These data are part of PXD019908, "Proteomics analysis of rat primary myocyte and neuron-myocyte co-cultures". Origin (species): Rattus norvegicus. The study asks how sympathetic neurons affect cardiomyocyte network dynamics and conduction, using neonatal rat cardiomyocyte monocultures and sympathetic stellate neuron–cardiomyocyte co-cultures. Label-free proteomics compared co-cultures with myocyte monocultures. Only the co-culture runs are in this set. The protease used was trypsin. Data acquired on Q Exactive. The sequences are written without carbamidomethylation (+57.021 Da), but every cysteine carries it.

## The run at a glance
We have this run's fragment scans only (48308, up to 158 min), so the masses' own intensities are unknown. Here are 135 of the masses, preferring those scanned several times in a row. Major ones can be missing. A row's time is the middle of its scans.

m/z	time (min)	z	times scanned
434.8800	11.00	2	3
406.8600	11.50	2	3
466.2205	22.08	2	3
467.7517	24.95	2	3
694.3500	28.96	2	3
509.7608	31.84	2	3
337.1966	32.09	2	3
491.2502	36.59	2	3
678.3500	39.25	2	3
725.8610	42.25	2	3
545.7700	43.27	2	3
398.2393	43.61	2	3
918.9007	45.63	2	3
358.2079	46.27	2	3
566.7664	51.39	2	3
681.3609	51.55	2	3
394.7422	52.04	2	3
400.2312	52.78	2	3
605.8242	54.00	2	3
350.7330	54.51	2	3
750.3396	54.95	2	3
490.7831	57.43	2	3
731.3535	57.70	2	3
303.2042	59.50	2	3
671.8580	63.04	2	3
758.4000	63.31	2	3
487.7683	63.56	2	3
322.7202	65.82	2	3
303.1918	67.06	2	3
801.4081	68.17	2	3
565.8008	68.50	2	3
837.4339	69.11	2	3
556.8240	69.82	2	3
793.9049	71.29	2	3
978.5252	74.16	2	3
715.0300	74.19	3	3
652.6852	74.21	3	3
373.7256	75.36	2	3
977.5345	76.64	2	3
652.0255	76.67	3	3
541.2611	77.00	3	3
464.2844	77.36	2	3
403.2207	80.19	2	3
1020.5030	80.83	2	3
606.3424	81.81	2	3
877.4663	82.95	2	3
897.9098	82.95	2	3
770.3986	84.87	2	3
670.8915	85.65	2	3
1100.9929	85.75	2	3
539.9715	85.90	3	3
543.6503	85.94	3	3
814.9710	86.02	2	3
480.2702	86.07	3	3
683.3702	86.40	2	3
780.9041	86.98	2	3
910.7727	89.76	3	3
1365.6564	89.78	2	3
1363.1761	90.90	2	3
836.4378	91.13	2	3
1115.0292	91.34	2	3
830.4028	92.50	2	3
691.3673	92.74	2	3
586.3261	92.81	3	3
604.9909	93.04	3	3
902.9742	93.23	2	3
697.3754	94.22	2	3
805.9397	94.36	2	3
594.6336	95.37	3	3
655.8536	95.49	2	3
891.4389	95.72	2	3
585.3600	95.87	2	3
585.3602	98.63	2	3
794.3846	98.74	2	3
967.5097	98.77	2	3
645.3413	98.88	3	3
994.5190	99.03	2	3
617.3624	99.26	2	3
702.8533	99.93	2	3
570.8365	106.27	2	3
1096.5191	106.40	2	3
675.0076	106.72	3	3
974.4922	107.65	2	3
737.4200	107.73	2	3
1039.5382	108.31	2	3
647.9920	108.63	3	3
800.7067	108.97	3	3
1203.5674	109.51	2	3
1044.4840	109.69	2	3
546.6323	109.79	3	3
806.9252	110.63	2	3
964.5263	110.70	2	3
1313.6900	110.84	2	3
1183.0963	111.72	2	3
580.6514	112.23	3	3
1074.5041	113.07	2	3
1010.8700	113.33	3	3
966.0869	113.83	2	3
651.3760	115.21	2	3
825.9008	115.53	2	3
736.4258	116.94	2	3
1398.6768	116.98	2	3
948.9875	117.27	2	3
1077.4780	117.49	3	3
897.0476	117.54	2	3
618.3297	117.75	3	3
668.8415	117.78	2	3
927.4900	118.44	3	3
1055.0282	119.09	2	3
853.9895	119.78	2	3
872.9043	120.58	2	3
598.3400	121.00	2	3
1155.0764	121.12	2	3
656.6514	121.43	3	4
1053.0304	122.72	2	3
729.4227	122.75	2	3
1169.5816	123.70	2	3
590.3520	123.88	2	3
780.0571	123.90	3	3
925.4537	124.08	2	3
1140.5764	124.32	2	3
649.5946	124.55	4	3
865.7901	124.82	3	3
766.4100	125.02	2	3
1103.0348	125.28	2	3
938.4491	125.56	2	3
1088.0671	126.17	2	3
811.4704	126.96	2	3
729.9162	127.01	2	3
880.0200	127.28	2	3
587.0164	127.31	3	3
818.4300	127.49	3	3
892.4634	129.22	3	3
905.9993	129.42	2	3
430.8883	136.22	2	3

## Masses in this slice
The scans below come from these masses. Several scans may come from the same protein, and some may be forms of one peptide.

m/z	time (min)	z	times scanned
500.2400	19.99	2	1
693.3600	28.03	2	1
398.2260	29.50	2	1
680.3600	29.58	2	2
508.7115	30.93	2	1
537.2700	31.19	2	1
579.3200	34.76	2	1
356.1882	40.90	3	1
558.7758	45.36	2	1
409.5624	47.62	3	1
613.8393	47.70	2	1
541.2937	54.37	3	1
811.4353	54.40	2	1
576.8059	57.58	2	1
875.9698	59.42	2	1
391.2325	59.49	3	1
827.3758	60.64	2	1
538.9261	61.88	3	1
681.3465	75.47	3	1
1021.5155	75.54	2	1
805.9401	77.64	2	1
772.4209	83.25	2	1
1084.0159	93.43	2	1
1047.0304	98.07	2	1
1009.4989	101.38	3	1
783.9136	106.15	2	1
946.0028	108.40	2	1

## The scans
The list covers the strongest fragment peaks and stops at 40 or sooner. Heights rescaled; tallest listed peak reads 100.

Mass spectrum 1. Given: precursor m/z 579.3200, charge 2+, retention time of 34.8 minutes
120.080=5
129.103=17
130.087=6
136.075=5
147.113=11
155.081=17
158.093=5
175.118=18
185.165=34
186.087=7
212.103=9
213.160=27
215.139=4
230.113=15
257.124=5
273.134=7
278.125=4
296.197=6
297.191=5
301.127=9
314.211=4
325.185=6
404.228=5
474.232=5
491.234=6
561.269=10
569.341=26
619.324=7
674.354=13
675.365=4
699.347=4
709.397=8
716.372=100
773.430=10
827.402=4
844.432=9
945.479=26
What it could be:
1) VLTQPSQSAAR (good)
From: Conserved oligomeric Golgi complex subunit 5 (Cog5, A0A8I6G993)
Explained peaks:
716.372: y7
185.165: a2
213.160: b2
945.479: y9
175.118: y1
230.113: TQ internal
212.103: TQ-H2O internal
844.432: y8
619.324: y6
296.197: b3-H2O
404.228: y4
158.093: y1-NH3
699.347: y7-NH3
314.211: b3
215.139: LT internal
827.402: y8-NH3

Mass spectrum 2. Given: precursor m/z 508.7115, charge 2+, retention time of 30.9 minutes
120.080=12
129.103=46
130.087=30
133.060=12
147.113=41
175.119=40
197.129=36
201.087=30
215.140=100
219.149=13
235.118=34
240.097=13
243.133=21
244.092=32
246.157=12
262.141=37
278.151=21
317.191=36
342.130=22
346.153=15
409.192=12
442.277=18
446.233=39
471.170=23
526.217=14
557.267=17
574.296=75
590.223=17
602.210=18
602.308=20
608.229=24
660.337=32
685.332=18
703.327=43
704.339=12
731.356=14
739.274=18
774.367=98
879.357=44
What it could be:
1) HPEDEMMK (firm)
From: Cartilage associated protein (Crtap, A0A096MK61)
Explained peaks:
129.103: y1-H2O
879.357: y7
147.113: y1
235.118: b2
130.087: y1-NH3
608.229: b5
471.170: PEDE internal
342.130: PED internal
278.151: y2
739.274: b6
602.210: PEDEM internal
590.223: b5-H2O
346.153: b3-H2O
240.097: b4(2+)
409.192: y3

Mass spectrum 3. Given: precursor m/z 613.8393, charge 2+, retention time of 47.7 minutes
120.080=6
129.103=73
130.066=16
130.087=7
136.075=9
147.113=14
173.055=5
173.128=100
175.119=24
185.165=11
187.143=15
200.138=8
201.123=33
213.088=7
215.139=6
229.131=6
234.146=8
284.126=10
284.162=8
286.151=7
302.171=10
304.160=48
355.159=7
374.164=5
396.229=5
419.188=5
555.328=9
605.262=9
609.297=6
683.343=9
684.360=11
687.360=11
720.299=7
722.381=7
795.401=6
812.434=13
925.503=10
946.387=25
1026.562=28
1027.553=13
What it could be:
1) TVTLQEHLASK (firm)
From: Ankycorbin (Rai14, Q5U312)
Explained peaks:
173.128: a2
129.103: y1-H2O
201.123: b2
1026.562: y9
187.143: TL-CO internal
147.113: y1
812.434: y7
684.360: y6
302.171: b3
925.503: y8
555.328: y5
284.162: b3-H2O
234.146: y2
130.087: y1-NH3
795.401: y7-NH3
215.139: TL internal

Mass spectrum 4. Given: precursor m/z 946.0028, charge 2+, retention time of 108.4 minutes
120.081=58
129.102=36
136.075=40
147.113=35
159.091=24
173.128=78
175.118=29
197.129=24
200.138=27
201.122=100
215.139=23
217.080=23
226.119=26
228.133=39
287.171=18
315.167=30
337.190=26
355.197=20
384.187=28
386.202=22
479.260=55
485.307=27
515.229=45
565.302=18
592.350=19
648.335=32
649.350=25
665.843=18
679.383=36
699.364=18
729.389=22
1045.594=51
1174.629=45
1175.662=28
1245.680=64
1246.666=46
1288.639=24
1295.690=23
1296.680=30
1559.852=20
What it could be:
1) SLMSGGLAEVPGLSINFAK (firm)
From: Peroxisomal multifunctional enzyme type 2 (Hsd17b4, P97852)
Explained peaks:
201.122: b2
173.128: a2
1245.680: y12
120.081: imm F
479.260: y4
1045.594: y10
1174.629: y11
515.229: b6-H2O
228.133: IN internal
129.102: y1-H2O
679.383: y6
147.113: y1
315.167: SIN internal
200.138: y2-H2O
197.129: VP internal
1559.852: y16
355.197: PGLS internal
592.350: y5

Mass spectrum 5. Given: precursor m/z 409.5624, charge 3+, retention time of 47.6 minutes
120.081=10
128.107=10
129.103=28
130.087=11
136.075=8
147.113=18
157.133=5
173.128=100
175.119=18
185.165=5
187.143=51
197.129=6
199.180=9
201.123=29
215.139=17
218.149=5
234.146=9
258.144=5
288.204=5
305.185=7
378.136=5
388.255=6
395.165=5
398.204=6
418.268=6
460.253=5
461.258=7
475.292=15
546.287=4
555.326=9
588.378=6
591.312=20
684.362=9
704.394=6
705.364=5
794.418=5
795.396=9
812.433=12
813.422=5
Same neutral mass as scan 3, in a different charge state and at about the same time. The peaks in common include that scan's b2, y1, y2, y5, y6 and y7.
What it could be:
1) TVTLQEHLASK (firm)
From: Ankycorbin (Rai14, Q5U312)
Explained peaks:
173.128: a2
187.143: TL-CO internal
201.123: b2
129.103: y1-H2O
147.113: y1
215.139: TL internal
812.433: y7
130.087: y1-NH3
684.362: y6
234.146: y2
795.396: y7-NH3
555.326: y5
305.185: y3
197.129: TL-H2O internal
398.204: y7-NH3(2+)
418.268: y4
794.418: y7-H2O

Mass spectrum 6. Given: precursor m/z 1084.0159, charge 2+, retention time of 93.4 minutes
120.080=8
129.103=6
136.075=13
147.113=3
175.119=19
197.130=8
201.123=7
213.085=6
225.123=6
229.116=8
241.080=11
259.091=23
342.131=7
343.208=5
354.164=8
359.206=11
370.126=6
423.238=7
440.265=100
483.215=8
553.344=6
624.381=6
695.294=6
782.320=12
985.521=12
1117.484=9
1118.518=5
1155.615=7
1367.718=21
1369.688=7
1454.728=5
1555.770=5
What it could be:
1) (pyro)-QLEEETSPDGIMTEALPPAR (firm)
From: NADH dehydrogenase [ubiquinone] 1 beta subcomplex subunit 9 (Ndufb9, B5DER0)
Explained peaks:
440.265: y4
259.091: EE internal
175.119: y1
782.320: b7-H2O
985.521: y9
241.080: EE-H2O internal
354.164: b3
197.130: a2
423.238: y4-NH3
1155.615: y11
624.381: y6
225.123: b2
213.085: PD internal
695.294: b6-H2O
553.344: y5
1454.728: y14
343.208: y3
1555.770: y15

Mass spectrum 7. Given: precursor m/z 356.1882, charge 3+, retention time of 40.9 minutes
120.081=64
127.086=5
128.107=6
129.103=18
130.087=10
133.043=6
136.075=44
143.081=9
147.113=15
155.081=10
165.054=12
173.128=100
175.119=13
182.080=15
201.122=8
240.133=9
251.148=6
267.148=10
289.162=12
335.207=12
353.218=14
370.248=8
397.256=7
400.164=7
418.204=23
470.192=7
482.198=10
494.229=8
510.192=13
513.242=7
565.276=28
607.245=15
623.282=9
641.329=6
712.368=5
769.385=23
What it could be:
1) SLPGAEDHIK (firm)
From: Cartilage associated protein (Crtap, A0A096MK61)
Explained peaks:
173.128: a2
769.385: y7
129.103: y1-H2O
607.245: PGAEDH internal
147.113: y1
130.087: y1-NH3
201.122: b2
397.256: y3
470.192: PGAED internal
641.329: y5
712.368: y6

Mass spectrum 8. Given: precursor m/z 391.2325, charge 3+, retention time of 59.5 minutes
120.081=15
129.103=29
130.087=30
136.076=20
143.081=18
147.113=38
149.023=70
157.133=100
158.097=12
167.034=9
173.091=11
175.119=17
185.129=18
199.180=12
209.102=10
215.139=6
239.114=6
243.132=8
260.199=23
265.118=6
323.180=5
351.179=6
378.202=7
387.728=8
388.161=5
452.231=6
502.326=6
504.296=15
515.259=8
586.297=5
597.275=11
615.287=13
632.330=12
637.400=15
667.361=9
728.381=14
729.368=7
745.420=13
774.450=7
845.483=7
What it could be:
1) AIAAAHTYLLK (firm)
From: Cartilage associated protein (Crtap, A0A096MK61)
Explained peaks:
157.133: a2
147.113: y1
130.087: y1-NH3
129.103: y1-H2O
260.199: y2
136.076: imm Y
143.081: AA internal
185.129: b2
637.400: y5
504.296: b10-H2O(2+)
209.102: AH internal
387.728: y6(2+)
515.259: HTYL internal
774.450: y6
845.483: y7
378.202: TYL internal
265.118: TY internal
351.179: AAAH internal
239.114: HT internal

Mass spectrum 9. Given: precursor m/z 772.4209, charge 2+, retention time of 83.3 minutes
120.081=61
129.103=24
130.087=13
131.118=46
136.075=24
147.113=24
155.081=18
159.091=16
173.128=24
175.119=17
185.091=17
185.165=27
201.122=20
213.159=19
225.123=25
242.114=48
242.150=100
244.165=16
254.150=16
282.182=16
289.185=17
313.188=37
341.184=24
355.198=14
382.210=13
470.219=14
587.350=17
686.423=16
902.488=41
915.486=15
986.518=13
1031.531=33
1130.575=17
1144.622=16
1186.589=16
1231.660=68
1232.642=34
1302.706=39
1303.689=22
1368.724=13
What it could be:
1) LQASLESEVNALAAK (firm)
From: Ankycorbin (Rai14, Q5U312)
Explained peaks:
242.150: b2
1231.660: y12
902.488: y9
1302.706: y13
313.188: b3
1031.531: y10
225.123: b2-NH3
147.113: y1
129.103: y1-H2O
201.122: y2-NH3
289.185: y3
587.350: y6
1144.622: y11
686.423: y7
130.087: y1-NH3
382.210: b4-H2O

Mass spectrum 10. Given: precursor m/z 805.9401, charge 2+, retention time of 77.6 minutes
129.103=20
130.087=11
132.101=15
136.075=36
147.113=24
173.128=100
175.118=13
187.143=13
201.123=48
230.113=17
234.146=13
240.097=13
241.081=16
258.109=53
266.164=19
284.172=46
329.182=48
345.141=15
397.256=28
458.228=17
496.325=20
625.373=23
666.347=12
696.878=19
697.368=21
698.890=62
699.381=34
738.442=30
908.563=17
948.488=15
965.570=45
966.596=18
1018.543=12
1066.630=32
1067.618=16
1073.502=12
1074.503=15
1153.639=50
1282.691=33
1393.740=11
What it could be:
1) SIQESTGGIIEVLHK (firm)
From: Peroxisomal multifunctional enzyme type 2 (Hsd17b4, P97852)
Explained peaks:
173.128: a2
258.109: QE internal
1153.639: y11
329.182: b3
201.123: b2
284.172: y2
965.570: y9
1282.691: y12
1066.630: y10
738.442: y6
397.256: y3
147.113: y1
625.373: y5
697.368: y13-NH3(2+)
129.103: y1-H2O
496.325: y4
266.164: y2-H2O
696.878: y13-H2O(2+)
230.113: QE-CO internal
908.563: y8
458.228: b4
345.141: QES internal
240.097: QE-H2O internal
1393.740: y13-NH3
130.087: y1-NH3

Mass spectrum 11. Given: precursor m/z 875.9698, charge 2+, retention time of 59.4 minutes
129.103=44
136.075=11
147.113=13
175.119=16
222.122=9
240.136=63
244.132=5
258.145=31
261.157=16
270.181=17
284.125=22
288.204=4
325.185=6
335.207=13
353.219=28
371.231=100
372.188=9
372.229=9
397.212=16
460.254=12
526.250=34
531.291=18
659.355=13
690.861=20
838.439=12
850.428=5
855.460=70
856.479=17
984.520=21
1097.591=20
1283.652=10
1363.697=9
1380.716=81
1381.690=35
What it could be:
1) EKLPGELEPVQAAQNK (firm)
From: Eukaryotic translation initiation factor 3 subunit G (Eif3g, Q5RK09)
Explained peaks:
371.231: b3
1380.716: y13
855.460: y8
240.136: b2-H2O
129.103: y1-H2O
526.250: PGELE internal
258.145: b2
353.219: b3-H2O
284.125: PGE internal
984.520: y9
690.861: y13(2+)
1097.591: y10
531.291: y5
397.212: LPGE internal
261.157: y2
147.113: y1
659.355: y6
460.254: y4
838.439: y8-NH3
1283.652: y12
372.188: y3-NH3
1363.697: y13-NH3
244.132: y2-NH3

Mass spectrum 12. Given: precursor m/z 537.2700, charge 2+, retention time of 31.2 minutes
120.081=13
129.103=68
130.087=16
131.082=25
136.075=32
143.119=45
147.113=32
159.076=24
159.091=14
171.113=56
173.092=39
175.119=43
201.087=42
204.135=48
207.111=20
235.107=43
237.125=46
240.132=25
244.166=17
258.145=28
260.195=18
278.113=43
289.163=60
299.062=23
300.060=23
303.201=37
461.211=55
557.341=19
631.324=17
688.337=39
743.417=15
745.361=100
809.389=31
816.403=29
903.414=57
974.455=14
What it could be:
1) VASAGGGIGDGGR (firm)
From: Dynamin-1-like protein (Dnm1l, O35303)
Explained peaks:
745.361: y9
289.163: y3
903.414: y11
171.113: b2
461.211: y5
143.119: a2
175.119: y1
688.337: y8
816.403: y10
258.145: b3
131.082: AS-CO internal
240.132: b3-H2O
159.076: AS internal
631.324: y7
974.455: y12

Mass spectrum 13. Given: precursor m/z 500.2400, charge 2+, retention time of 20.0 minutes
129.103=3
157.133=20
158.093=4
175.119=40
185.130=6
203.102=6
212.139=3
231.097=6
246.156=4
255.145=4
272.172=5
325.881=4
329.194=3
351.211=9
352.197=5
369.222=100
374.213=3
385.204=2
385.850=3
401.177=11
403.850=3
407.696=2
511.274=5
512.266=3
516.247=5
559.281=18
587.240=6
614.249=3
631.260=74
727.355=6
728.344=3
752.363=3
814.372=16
What it could be:
1) KEDEEPPR (fair)
From: Piezo-type mechanosensitive ion channel component 2 (Piezo2, A0A8I6A0I2), if the peptide is right
Explained peaks:
369.222: y3
631.260: b5
175.119: y1
351.211: y3-H2O
352.197: y3-NH3
272.172: y2
255.145: y2-NH3
158.093: y1-NH3

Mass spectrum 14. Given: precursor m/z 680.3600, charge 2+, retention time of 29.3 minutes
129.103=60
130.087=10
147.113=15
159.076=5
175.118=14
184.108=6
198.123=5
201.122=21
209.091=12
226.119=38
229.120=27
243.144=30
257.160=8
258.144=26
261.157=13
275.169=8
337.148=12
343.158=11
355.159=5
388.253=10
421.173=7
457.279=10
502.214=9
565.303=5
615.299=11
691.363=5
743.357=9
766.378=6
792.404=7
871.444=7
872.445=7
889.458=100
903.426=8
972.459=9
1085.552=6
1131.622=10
What it could be:
1) VENKPTSSELQK (firm)
From: Peptidylglycine alpha-amidating monooxygenase (Pam, P14925)
Explained peaks:
889.458: y8
129.103: y1-H2O
243.144: NK internal
229.120: b2
258.144: y2-NH3
201.122: a2
147.113: y1
343.158: b3
615.299: PTSSEL internal
130.087: y1-NH3
1131.622: y10
388.253: y3
502.214: PTSSE internal
972.459: b9
275.169: y2
257.160: y2-H2O
872.445: y8-NH3
792.404: y7
871.444: y8-H2O
1085.552: b10
691.363: y6

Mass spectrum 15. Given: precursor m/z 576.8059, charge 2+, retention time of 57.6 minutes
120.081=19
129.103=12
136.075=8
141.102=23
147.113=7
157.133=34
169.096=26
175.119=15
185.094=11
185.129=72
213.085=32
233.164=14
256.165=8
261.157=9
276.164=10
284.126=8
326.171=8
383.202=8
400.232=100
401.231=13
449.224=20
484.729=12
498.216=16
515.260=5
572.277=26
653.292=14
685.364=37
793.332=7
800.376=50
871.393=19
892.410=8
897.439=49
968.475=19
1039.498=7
What it could be:
1) LAAPDLGDPQR (firm)
From: PRA1 family protein (Praf2, A0A0G2JTX2)
Explained peaks:
400.232: y3
185.129: b2
800.376: y7
897.439: y8
685.364: y6
157.133: a2
213.085: PD internal
572.277: y5
169.096: AP internal
141.102: AP-CO internal
449.224: y8(2+)
968.475: y9
498.216: PDLGD internal
175.119: y1
185.094: PD-CO internal
326.171: PDL internal
383.202: y3-NH3
284.126: APD internal
256.165: b3
1039.498: y10
515.260: y4

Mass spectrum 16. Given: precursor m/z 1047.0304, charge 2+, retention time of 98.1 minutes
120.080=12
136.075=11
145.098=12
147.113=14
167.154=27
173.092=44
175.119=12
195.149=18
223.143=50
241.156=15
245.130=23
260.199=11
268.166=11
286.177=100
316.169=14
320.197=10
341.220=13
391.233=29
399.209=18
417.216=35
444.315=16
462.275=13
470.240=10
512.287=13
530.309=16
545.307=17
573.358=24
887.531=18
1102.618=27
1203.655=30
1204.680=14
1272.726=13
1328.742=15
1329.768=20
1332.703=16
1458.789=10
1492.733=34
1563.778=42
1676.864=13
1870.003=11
What it could be:
1) TALMLACETGSANTVEALIK (firm)
From: Ankycorbin (Rai14, Q5U312)
Explained peaks:
286.177: b3
173.092: b2
1563.778: y15
417.216: b4
1492.733: y14
1203.655: y12
1102.618: y11
573.358: y5
399.209: b4-H2O
887.531: y8
1332.703: y13
444.315: y4
530.309: b5
316.169: ALM internal
147.113: y1
512.287: b5-H2O
1676.864: y16
145.098: a2
260.199: y2
268.166: b3-H2O

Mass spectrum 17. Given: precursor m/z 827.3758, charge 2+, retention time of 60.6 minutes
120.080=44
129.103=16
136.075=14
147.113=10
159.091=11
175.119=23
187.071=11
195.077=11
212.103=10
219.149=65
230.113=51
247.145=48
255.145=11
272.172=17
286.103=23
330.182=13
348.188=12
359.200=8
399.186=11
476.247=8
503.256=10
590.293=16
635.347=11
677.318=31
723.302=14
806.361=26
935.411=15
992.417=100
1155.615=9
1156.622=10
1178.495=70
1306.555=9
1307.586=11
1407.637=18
What it could be:
1) FVTQWGEESSGSSPR (firm)
From: Peptidylglycine alpha-amidating monooxygenase (Pam, P14925)
Explained peaks:
992.417: y10
1178.495: y11
219.149: a2
230.113: TQ internal
247.145: b2
120.080: imm F
677.318: y7
806.361: y8
175.119: y1
1407.637: y13
272.172: y2
590.293: y6
935.411: y9
330.182: b3-H2O
348.188: b3
159.091: imm W
255.145: y2-NH3
187.071: GE internal
503.256: y5
212.103: TQ-H2O internal
1306.555: y12
476.247: b4
359.200: y3

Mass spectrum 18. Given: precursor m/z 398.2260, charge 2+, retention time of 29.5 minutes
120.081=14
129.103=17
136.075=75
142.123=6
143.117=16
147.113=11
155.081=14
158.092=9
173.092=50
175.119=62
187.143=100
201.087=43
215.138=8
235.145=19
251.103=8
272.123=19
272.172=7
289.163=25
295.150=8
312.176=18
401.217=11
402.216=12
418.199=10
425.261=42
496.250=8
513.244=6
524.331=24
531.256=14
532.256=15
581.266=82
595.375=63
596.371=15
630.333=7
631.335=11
What it could be:
1) AEAVLHR (firm)
From: Ubiquitin-like modifier activating enzyme 6 (Uba6, A0ABK0LTY5)
Explained peaks:
595.375: y5
175.119: y1
173.092: a2
201.087: b2
425.261: y3
524.331: y4
272.123: b3
312.176: y2
158.092: y1-NH3
295.150: y2-NH3

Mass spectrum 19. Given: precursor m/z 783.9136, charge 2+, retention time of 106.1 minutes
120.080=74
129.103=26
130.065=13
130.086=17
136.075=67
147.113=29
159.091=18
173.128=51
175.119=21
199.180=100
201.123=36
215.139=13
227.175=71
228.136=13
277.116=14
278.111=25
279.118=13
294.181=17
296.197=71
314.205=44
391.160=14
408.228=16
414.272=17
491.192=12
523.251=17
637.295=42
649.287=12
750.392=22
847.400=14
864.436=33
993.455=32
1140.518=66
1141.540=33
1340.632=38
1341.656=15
What it could be:
1) LLSIFENINDNFK (firm)
From: Armadillo repeat-containing X-linked protein 3 (Armcx3, Q5XID7)
Explained peaks:
199.180: a2
120.080: imm F
227.175: b2
296.197: b3-H2O
1140.518: y9
173.128: LS-CO internal
314.205: b3
637.295: y5
1340.632: y11
201.123: LS internal
864.436: y7
993.455: y8
147.113: y1
129.103: y1-H2O
750.392: y6
294.181: y2
130.086: y1-NH3
523.251: y4
408.228: y3
391.160: FEN internal
277.116: FE internal
847.400: y7-NH3
228.136: NI internal

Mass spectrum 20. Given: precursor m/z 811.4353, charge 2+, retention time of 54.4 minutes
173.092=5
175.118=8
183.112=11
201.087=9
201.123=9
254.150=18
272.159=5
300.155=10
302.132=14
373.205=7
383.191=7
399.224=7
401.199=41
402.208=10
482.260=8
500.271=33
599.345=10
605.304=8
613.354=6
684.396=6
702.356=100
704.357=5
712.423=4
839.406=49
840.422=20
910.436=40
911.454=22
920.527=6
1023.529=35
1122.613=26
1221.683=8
What it could be:
1) VTAEVVLAHPGGGSTAR (firm)
From: Dolichyl-diphosphooligosaccharide--protein glycosyltransferase subunit 1 (Rpn1, P07153)
Explained peaks:
702.356: y8
839.406: y9
401.199: b4
910.436: y10
1023.529: y11
500.271: b5
1122.613: y12
254.150: b3-H2O
302.132: TAE internal
183.112: b2-H2O
599.345: b6
300.155: AEV internal
201.087: AE internal
201.123: b2
1221.683: y13
605.304: y7
482.260: b5-H2O
175.118: y1
383.191: b4-H2O
373.205: a4
399.224: AEVV internal
920.527: b9
173.092: TA internal
272.159: b3
712.423: b7

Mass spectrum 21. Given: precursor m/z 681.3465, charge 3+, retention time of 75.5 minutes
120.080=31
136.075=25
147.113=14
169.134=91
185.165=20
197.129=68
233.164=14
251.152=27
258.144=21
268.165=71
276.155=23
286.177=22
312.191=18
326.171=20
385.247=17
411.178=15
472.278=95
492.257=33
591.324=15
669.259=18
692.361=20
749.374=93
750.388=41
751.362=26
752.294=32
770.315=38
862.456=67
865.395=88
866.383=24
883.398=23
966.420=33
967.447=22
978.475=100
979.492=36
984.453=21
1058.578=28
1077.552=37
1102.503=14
What it could be:
1) IHCEETLTPVIGGYPVEK (firm)
From: Cartilage associated protein (Crtap, A0A096MK61)
Explained peaks:
472.278: y4
749.374: y7
169.134: PV-CO internal
865.395: b7-H2O
197.129: PV internal
862.456: y8
770.315: b6
966.420: b8-H2O
752.294: b6-H2O
1058.578: y10
251.152: b2
136.075: imm Y
276.155: y2
883.398: b7
258.144: y2-H2O
984.453: b8
692.361: y6
326.171: PVE internal
669.259: b5
312.191: LTP internal
411.178: b3
147.113: y1

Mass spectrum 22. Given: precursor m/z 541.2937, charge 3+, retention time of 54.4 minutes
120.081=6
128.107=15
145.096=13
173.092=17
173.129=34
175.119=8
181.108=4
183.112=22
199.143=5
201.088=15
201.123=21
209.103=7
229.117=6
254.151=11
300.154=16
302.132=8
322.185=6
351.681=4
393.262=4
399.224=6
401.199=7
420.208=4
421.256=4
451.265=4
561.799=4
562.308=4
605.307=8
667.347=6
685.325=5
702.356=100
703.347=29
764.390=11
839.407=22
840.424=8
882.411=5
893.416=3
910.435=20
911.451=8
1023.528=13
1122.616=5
The same neutral mass as scan 20, at another charge and at about the same time. Recurring here: that scan's b4, y1, y7, y8, y9, y10, y11 and y12.
What it could be:
1) VTAEVVLAHPGGGSTAR (firm)
From: Dolichyl-diphosphooligosaccharide--protein glycosyltransferase subunit 1 (Rpn1, P07153)
Explained peaks:
702.356: y8
173.129: a2
839.407: y9
183.112: b2-H2O
201.123: b2
910.435: y10
173.092: TA internal
300.154: AEV internal
201.088: AE internal
145.096: TA-CO internal
1023.528: y11
254.151: b3-H2O
605.307: y7
175.119: y1
302.132: TAE internal
209.103: AH internal
401.199: b4
399.224: AEVV internal
322.185: LAH internal
667.347: y14-NH3(2+)
229.117: EV internal
199.143: VV internal
1122.616: y12
685.325: y8-NH3
181.108: AH-CO internal
351.681: y8(2+)
561.799: y12(2+)
420.208: y9(2+)
421.256: VLAH internal
893.416: y10-NH3

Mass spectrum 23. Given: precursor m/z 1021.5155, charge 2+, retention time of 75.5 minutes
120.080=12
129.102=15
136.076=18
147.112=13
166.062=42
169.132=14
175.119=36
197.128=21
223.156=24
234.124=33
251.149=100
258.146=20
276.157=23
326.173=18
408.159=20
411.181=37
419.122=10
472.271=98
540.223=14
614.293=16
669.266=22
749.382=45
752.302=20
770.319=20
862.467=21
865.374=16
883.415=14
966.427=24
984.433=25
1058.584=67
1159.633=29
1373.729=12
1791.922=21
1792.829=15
Same neutral mass as scan 21, at another charge and at about the same time. Shared peaks include that scan's b6, b8, y1, y2, y4, y7, y8 and y10.
What it could be:
1) IHCEETLTPVIGGYPVEK (firm)
From: Cartilage associated protein (Crtap, A0A096MK61)
Explained peaks:
251.149: b2
472.271: y4
1058.584: y10
749.382: y7
411.181: b3
1159.633: y11
984.433: b8
966.427: b8-H2O
223.156: a2
276.157: y2
669.266: b5
197.128: PV internal
862.467: y8
752.302: b6-H2O
770.319: b6
258.146: y2-H2O
326.173: PVE internal
136.076: imm Y
865.374: b7-H2O
129.102: y1-H2O
540.223: b4
169.132: PV-CO internal
147.112: y1
419.122: CEE internal

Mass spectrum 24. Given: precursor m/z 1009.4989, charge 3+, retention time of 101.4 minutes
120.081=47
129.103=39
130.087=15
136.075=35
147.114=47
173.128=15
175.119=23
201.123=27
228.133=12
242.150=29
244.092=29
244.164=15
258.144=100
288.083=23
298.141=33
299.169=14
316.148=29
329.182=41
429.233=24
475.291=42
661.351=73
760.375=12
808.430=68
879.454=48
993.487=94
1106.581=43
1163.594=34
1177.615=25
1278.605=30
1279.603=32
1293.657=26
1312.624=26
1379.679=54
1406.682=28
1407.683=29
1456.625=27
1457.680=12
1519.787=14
What it could be:
1) SGLAQVNQHDIDQLQSDAINAFGESLQK (firm)
From: Nucleoporin 205kDa (Predicted) (Nup205, A6IEN8)
Explained peaks:
258.144: b3
993.487: y9
661.351: y6
808.430: y7
1379.679: y13
879.454: y8
120.081: imm F
147.114: y1
1106.581: y10
475.291: y4
329.182: b4
129.103: y1-H2O
1163.594: b11
1279.603: b12 M+1
1278.605: b12
242.150: QL internal
244.092: DQ internal
1407.683: b13 M+1
1406.682: b13
201.123: SL internal
1177.615: y11
173.128: SL-CO internal
130.087: y1-NH3
299.169: AQV internal
228.133: QV internal
760.375: b14(2+)

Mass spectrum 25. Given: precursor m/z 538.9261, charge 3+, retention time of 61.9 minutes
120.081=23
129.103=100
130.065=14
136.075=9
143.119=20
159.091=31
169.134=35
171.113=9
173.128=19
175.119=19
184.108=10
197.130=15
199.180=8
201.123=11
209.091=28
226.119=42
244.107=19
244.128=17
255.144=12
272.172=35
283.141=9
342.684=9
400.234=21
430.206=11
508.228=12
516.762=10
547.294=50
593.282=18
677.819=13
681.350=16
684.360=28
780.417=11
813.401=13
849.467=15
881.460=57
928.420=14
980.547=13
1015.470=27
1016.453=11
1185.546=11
What it could be:
1) DKWGLSDEHFQPR (firm)
From: Cartilage associated protein (Crtap, A0A096MK61)
Explained peaks:
547.294: y4
226.119: b2-H2O
272.172: y2
159.091: imm W
684.360: y5
1015.470: y8
120.081: imm F
400.234: y3
143.119: GL-CO internal
175.119: y1
173.128: LS-CO internal
244.107: WG internal
593.282: y10(2+)
244.128: b2
928.420: y7
813.401: y6
677.819: y11-NH3(2+)
255.144: y2-NH3
508.228: y8(2+)
430.206: b3
1185.546: y10
201.123: LS internal
342.684: y5(2+)
171.113: GL internal

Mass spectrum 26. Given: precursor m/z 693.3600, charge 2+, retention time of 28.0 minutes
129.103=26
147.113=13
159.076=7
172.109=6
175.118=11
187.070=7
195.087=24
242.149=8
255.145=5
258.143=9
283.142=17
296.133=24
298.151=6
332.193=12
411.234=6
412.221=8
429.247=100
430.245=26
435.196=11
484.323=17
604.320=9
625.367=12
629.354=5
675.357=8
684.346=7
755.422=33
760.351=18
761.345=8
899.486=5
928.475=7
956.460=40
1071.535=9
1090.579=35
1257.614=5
What it could be:
1) KGQESTEPVPGQK as its M+1 isotope (good)
From: Translation initiation factor eIF2B subunit gamma (Eif2b3, P70541)
Explained peaks:
429.247: y4
956.460: b9
129.103: y1-H2O
760.351: b7
283.142: PGQ internal
147.113: y1
625.367: y6
332.193: y3
258.143: y2-NH3
1071.535: y10
412.221: y4-NH3
928.475: a9
684.346: p-NH3(2+)
411.234: y4-H2O

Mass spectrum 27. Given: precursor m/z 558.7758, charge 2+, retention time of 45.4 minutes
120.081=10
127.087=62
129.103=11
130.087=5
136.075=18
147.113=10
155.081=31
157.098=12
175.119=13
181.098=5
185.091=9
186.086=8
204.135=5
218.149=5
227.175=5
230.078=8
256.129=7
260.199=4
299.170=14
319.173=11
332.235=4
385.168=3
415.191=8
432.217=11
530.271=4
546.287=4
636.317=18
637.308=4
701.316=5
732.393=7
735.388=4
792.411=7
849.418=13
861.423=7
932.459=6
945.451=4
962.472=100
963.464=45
What it could be:
1) SPAESVDNLGK (good)
From: Ankycorbin (Rai14, Q5U312)
Explained peaks:
157.098: a2
129.103: y1-H2O
147.113: y1
185.091: b2
732.393: y7
861.423: y8
256.129: b3
932.459: y9
204.135: y2
130.087: y1-NH3
546.287: y5
385.168: b4

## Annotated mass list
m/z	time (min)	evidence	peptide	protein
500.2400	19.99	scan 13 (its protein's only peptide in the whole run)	KEDEEPPR (uncertain)	Piezo2, if the peptide is right (rests on one peptide)
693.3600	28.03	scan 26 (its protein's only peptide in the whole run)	KGQESTEPVPGQK as its M+1 isotope	Eif2b3 (rests on one peptide)
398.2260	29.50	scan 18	AEAVLHR	Uba6
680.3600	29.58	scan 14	VENKPTSSELQK	Pam
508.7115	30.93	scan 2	HPEDEMMK	Crtap
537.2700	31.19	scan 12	VASAGGGIGDGGR	Dnm1l
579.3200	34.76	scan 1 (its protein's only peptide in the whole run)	VLTQPSQSAAR	Cog5 (rests on one peptide)
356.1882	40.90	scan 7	SLPGAEDHIK	Crtap
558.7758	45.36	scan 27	SPAESVDNLGK	Rai14
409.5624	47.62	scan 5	TVTLQEHLASK	Rai14
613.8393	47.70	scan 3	TVTLQEHLASK	Rai14
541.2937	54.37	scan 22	VTAEVVLAHPGGGSTAR	Rpn1
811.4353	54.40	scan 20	VTAEVVLAHPGGGSTAR	Rpn1
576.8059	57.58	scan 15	LAAPDLGDPQR	Praf2
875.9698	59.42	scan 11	EKLPGELEPVQAAQNK	Eif3g
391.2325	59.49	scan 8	AIAAAHTYLLK	Crtap
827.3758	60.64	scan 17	FVTQWGEESSGSSPR	Pam
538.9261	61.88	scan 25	DKWGLSDEHFQPR	Crtap
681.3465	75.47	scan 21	IHCEETLTPVIGGYPVEK	Crtap
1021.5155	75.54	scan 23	IHCEETLTPVIGGYPVEK	Crtap
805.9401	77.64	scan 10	SIQESTGGIIEVLHK	Hsd17b4
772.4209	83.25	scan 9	LQASLESEVNALAAK	Rai14
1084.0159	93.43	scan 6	(pyro)-QLEEETSPDGIMTEALPPAR	Ndufb9
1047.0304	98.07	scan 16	TALMLACETGSANTVEALIK	Rai14
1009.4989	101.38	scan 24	SGLAQVNQHDIDQLQSDAINAFGESLQK	Nup205
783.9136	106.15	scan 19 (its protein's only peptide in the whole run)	LLSIFENINDNFK	Armcx3 (rests on one peptide)
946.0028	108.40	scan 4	SLMSGGLAEVPGLSINFAK	Hsd17b4

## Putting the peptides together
- Scans 2, 7, 8, 21, 23 and 25: 5 peptides of Cartilage associated protein (Crtap, A0A096MK61). These scans cover residues 166-184, 192-201, 277-294 and 345-357 of its 403 residues.
- Scans 3, 5, 9, 16 and 27: 4 peptides of Ankycorbin (Rai14, Q5U312). These scans cover residues 110-120, 187-206, 749-759 and 790-804 of its 978 residues.
- Scans 4 and 10: 2 peptides of Peroxisomal multifunctional enzyme type 2 (Hsd17b4, P97852). These scans cover residues 287-301 and 384-402 of its 735 residues.
- Scans 14 and 17: 2 peptides of Peptidylglycine alpha-amidating monooxygenase (Pam, P14925). These scans cover residues 668-682 and 841-852 of its 976 residues.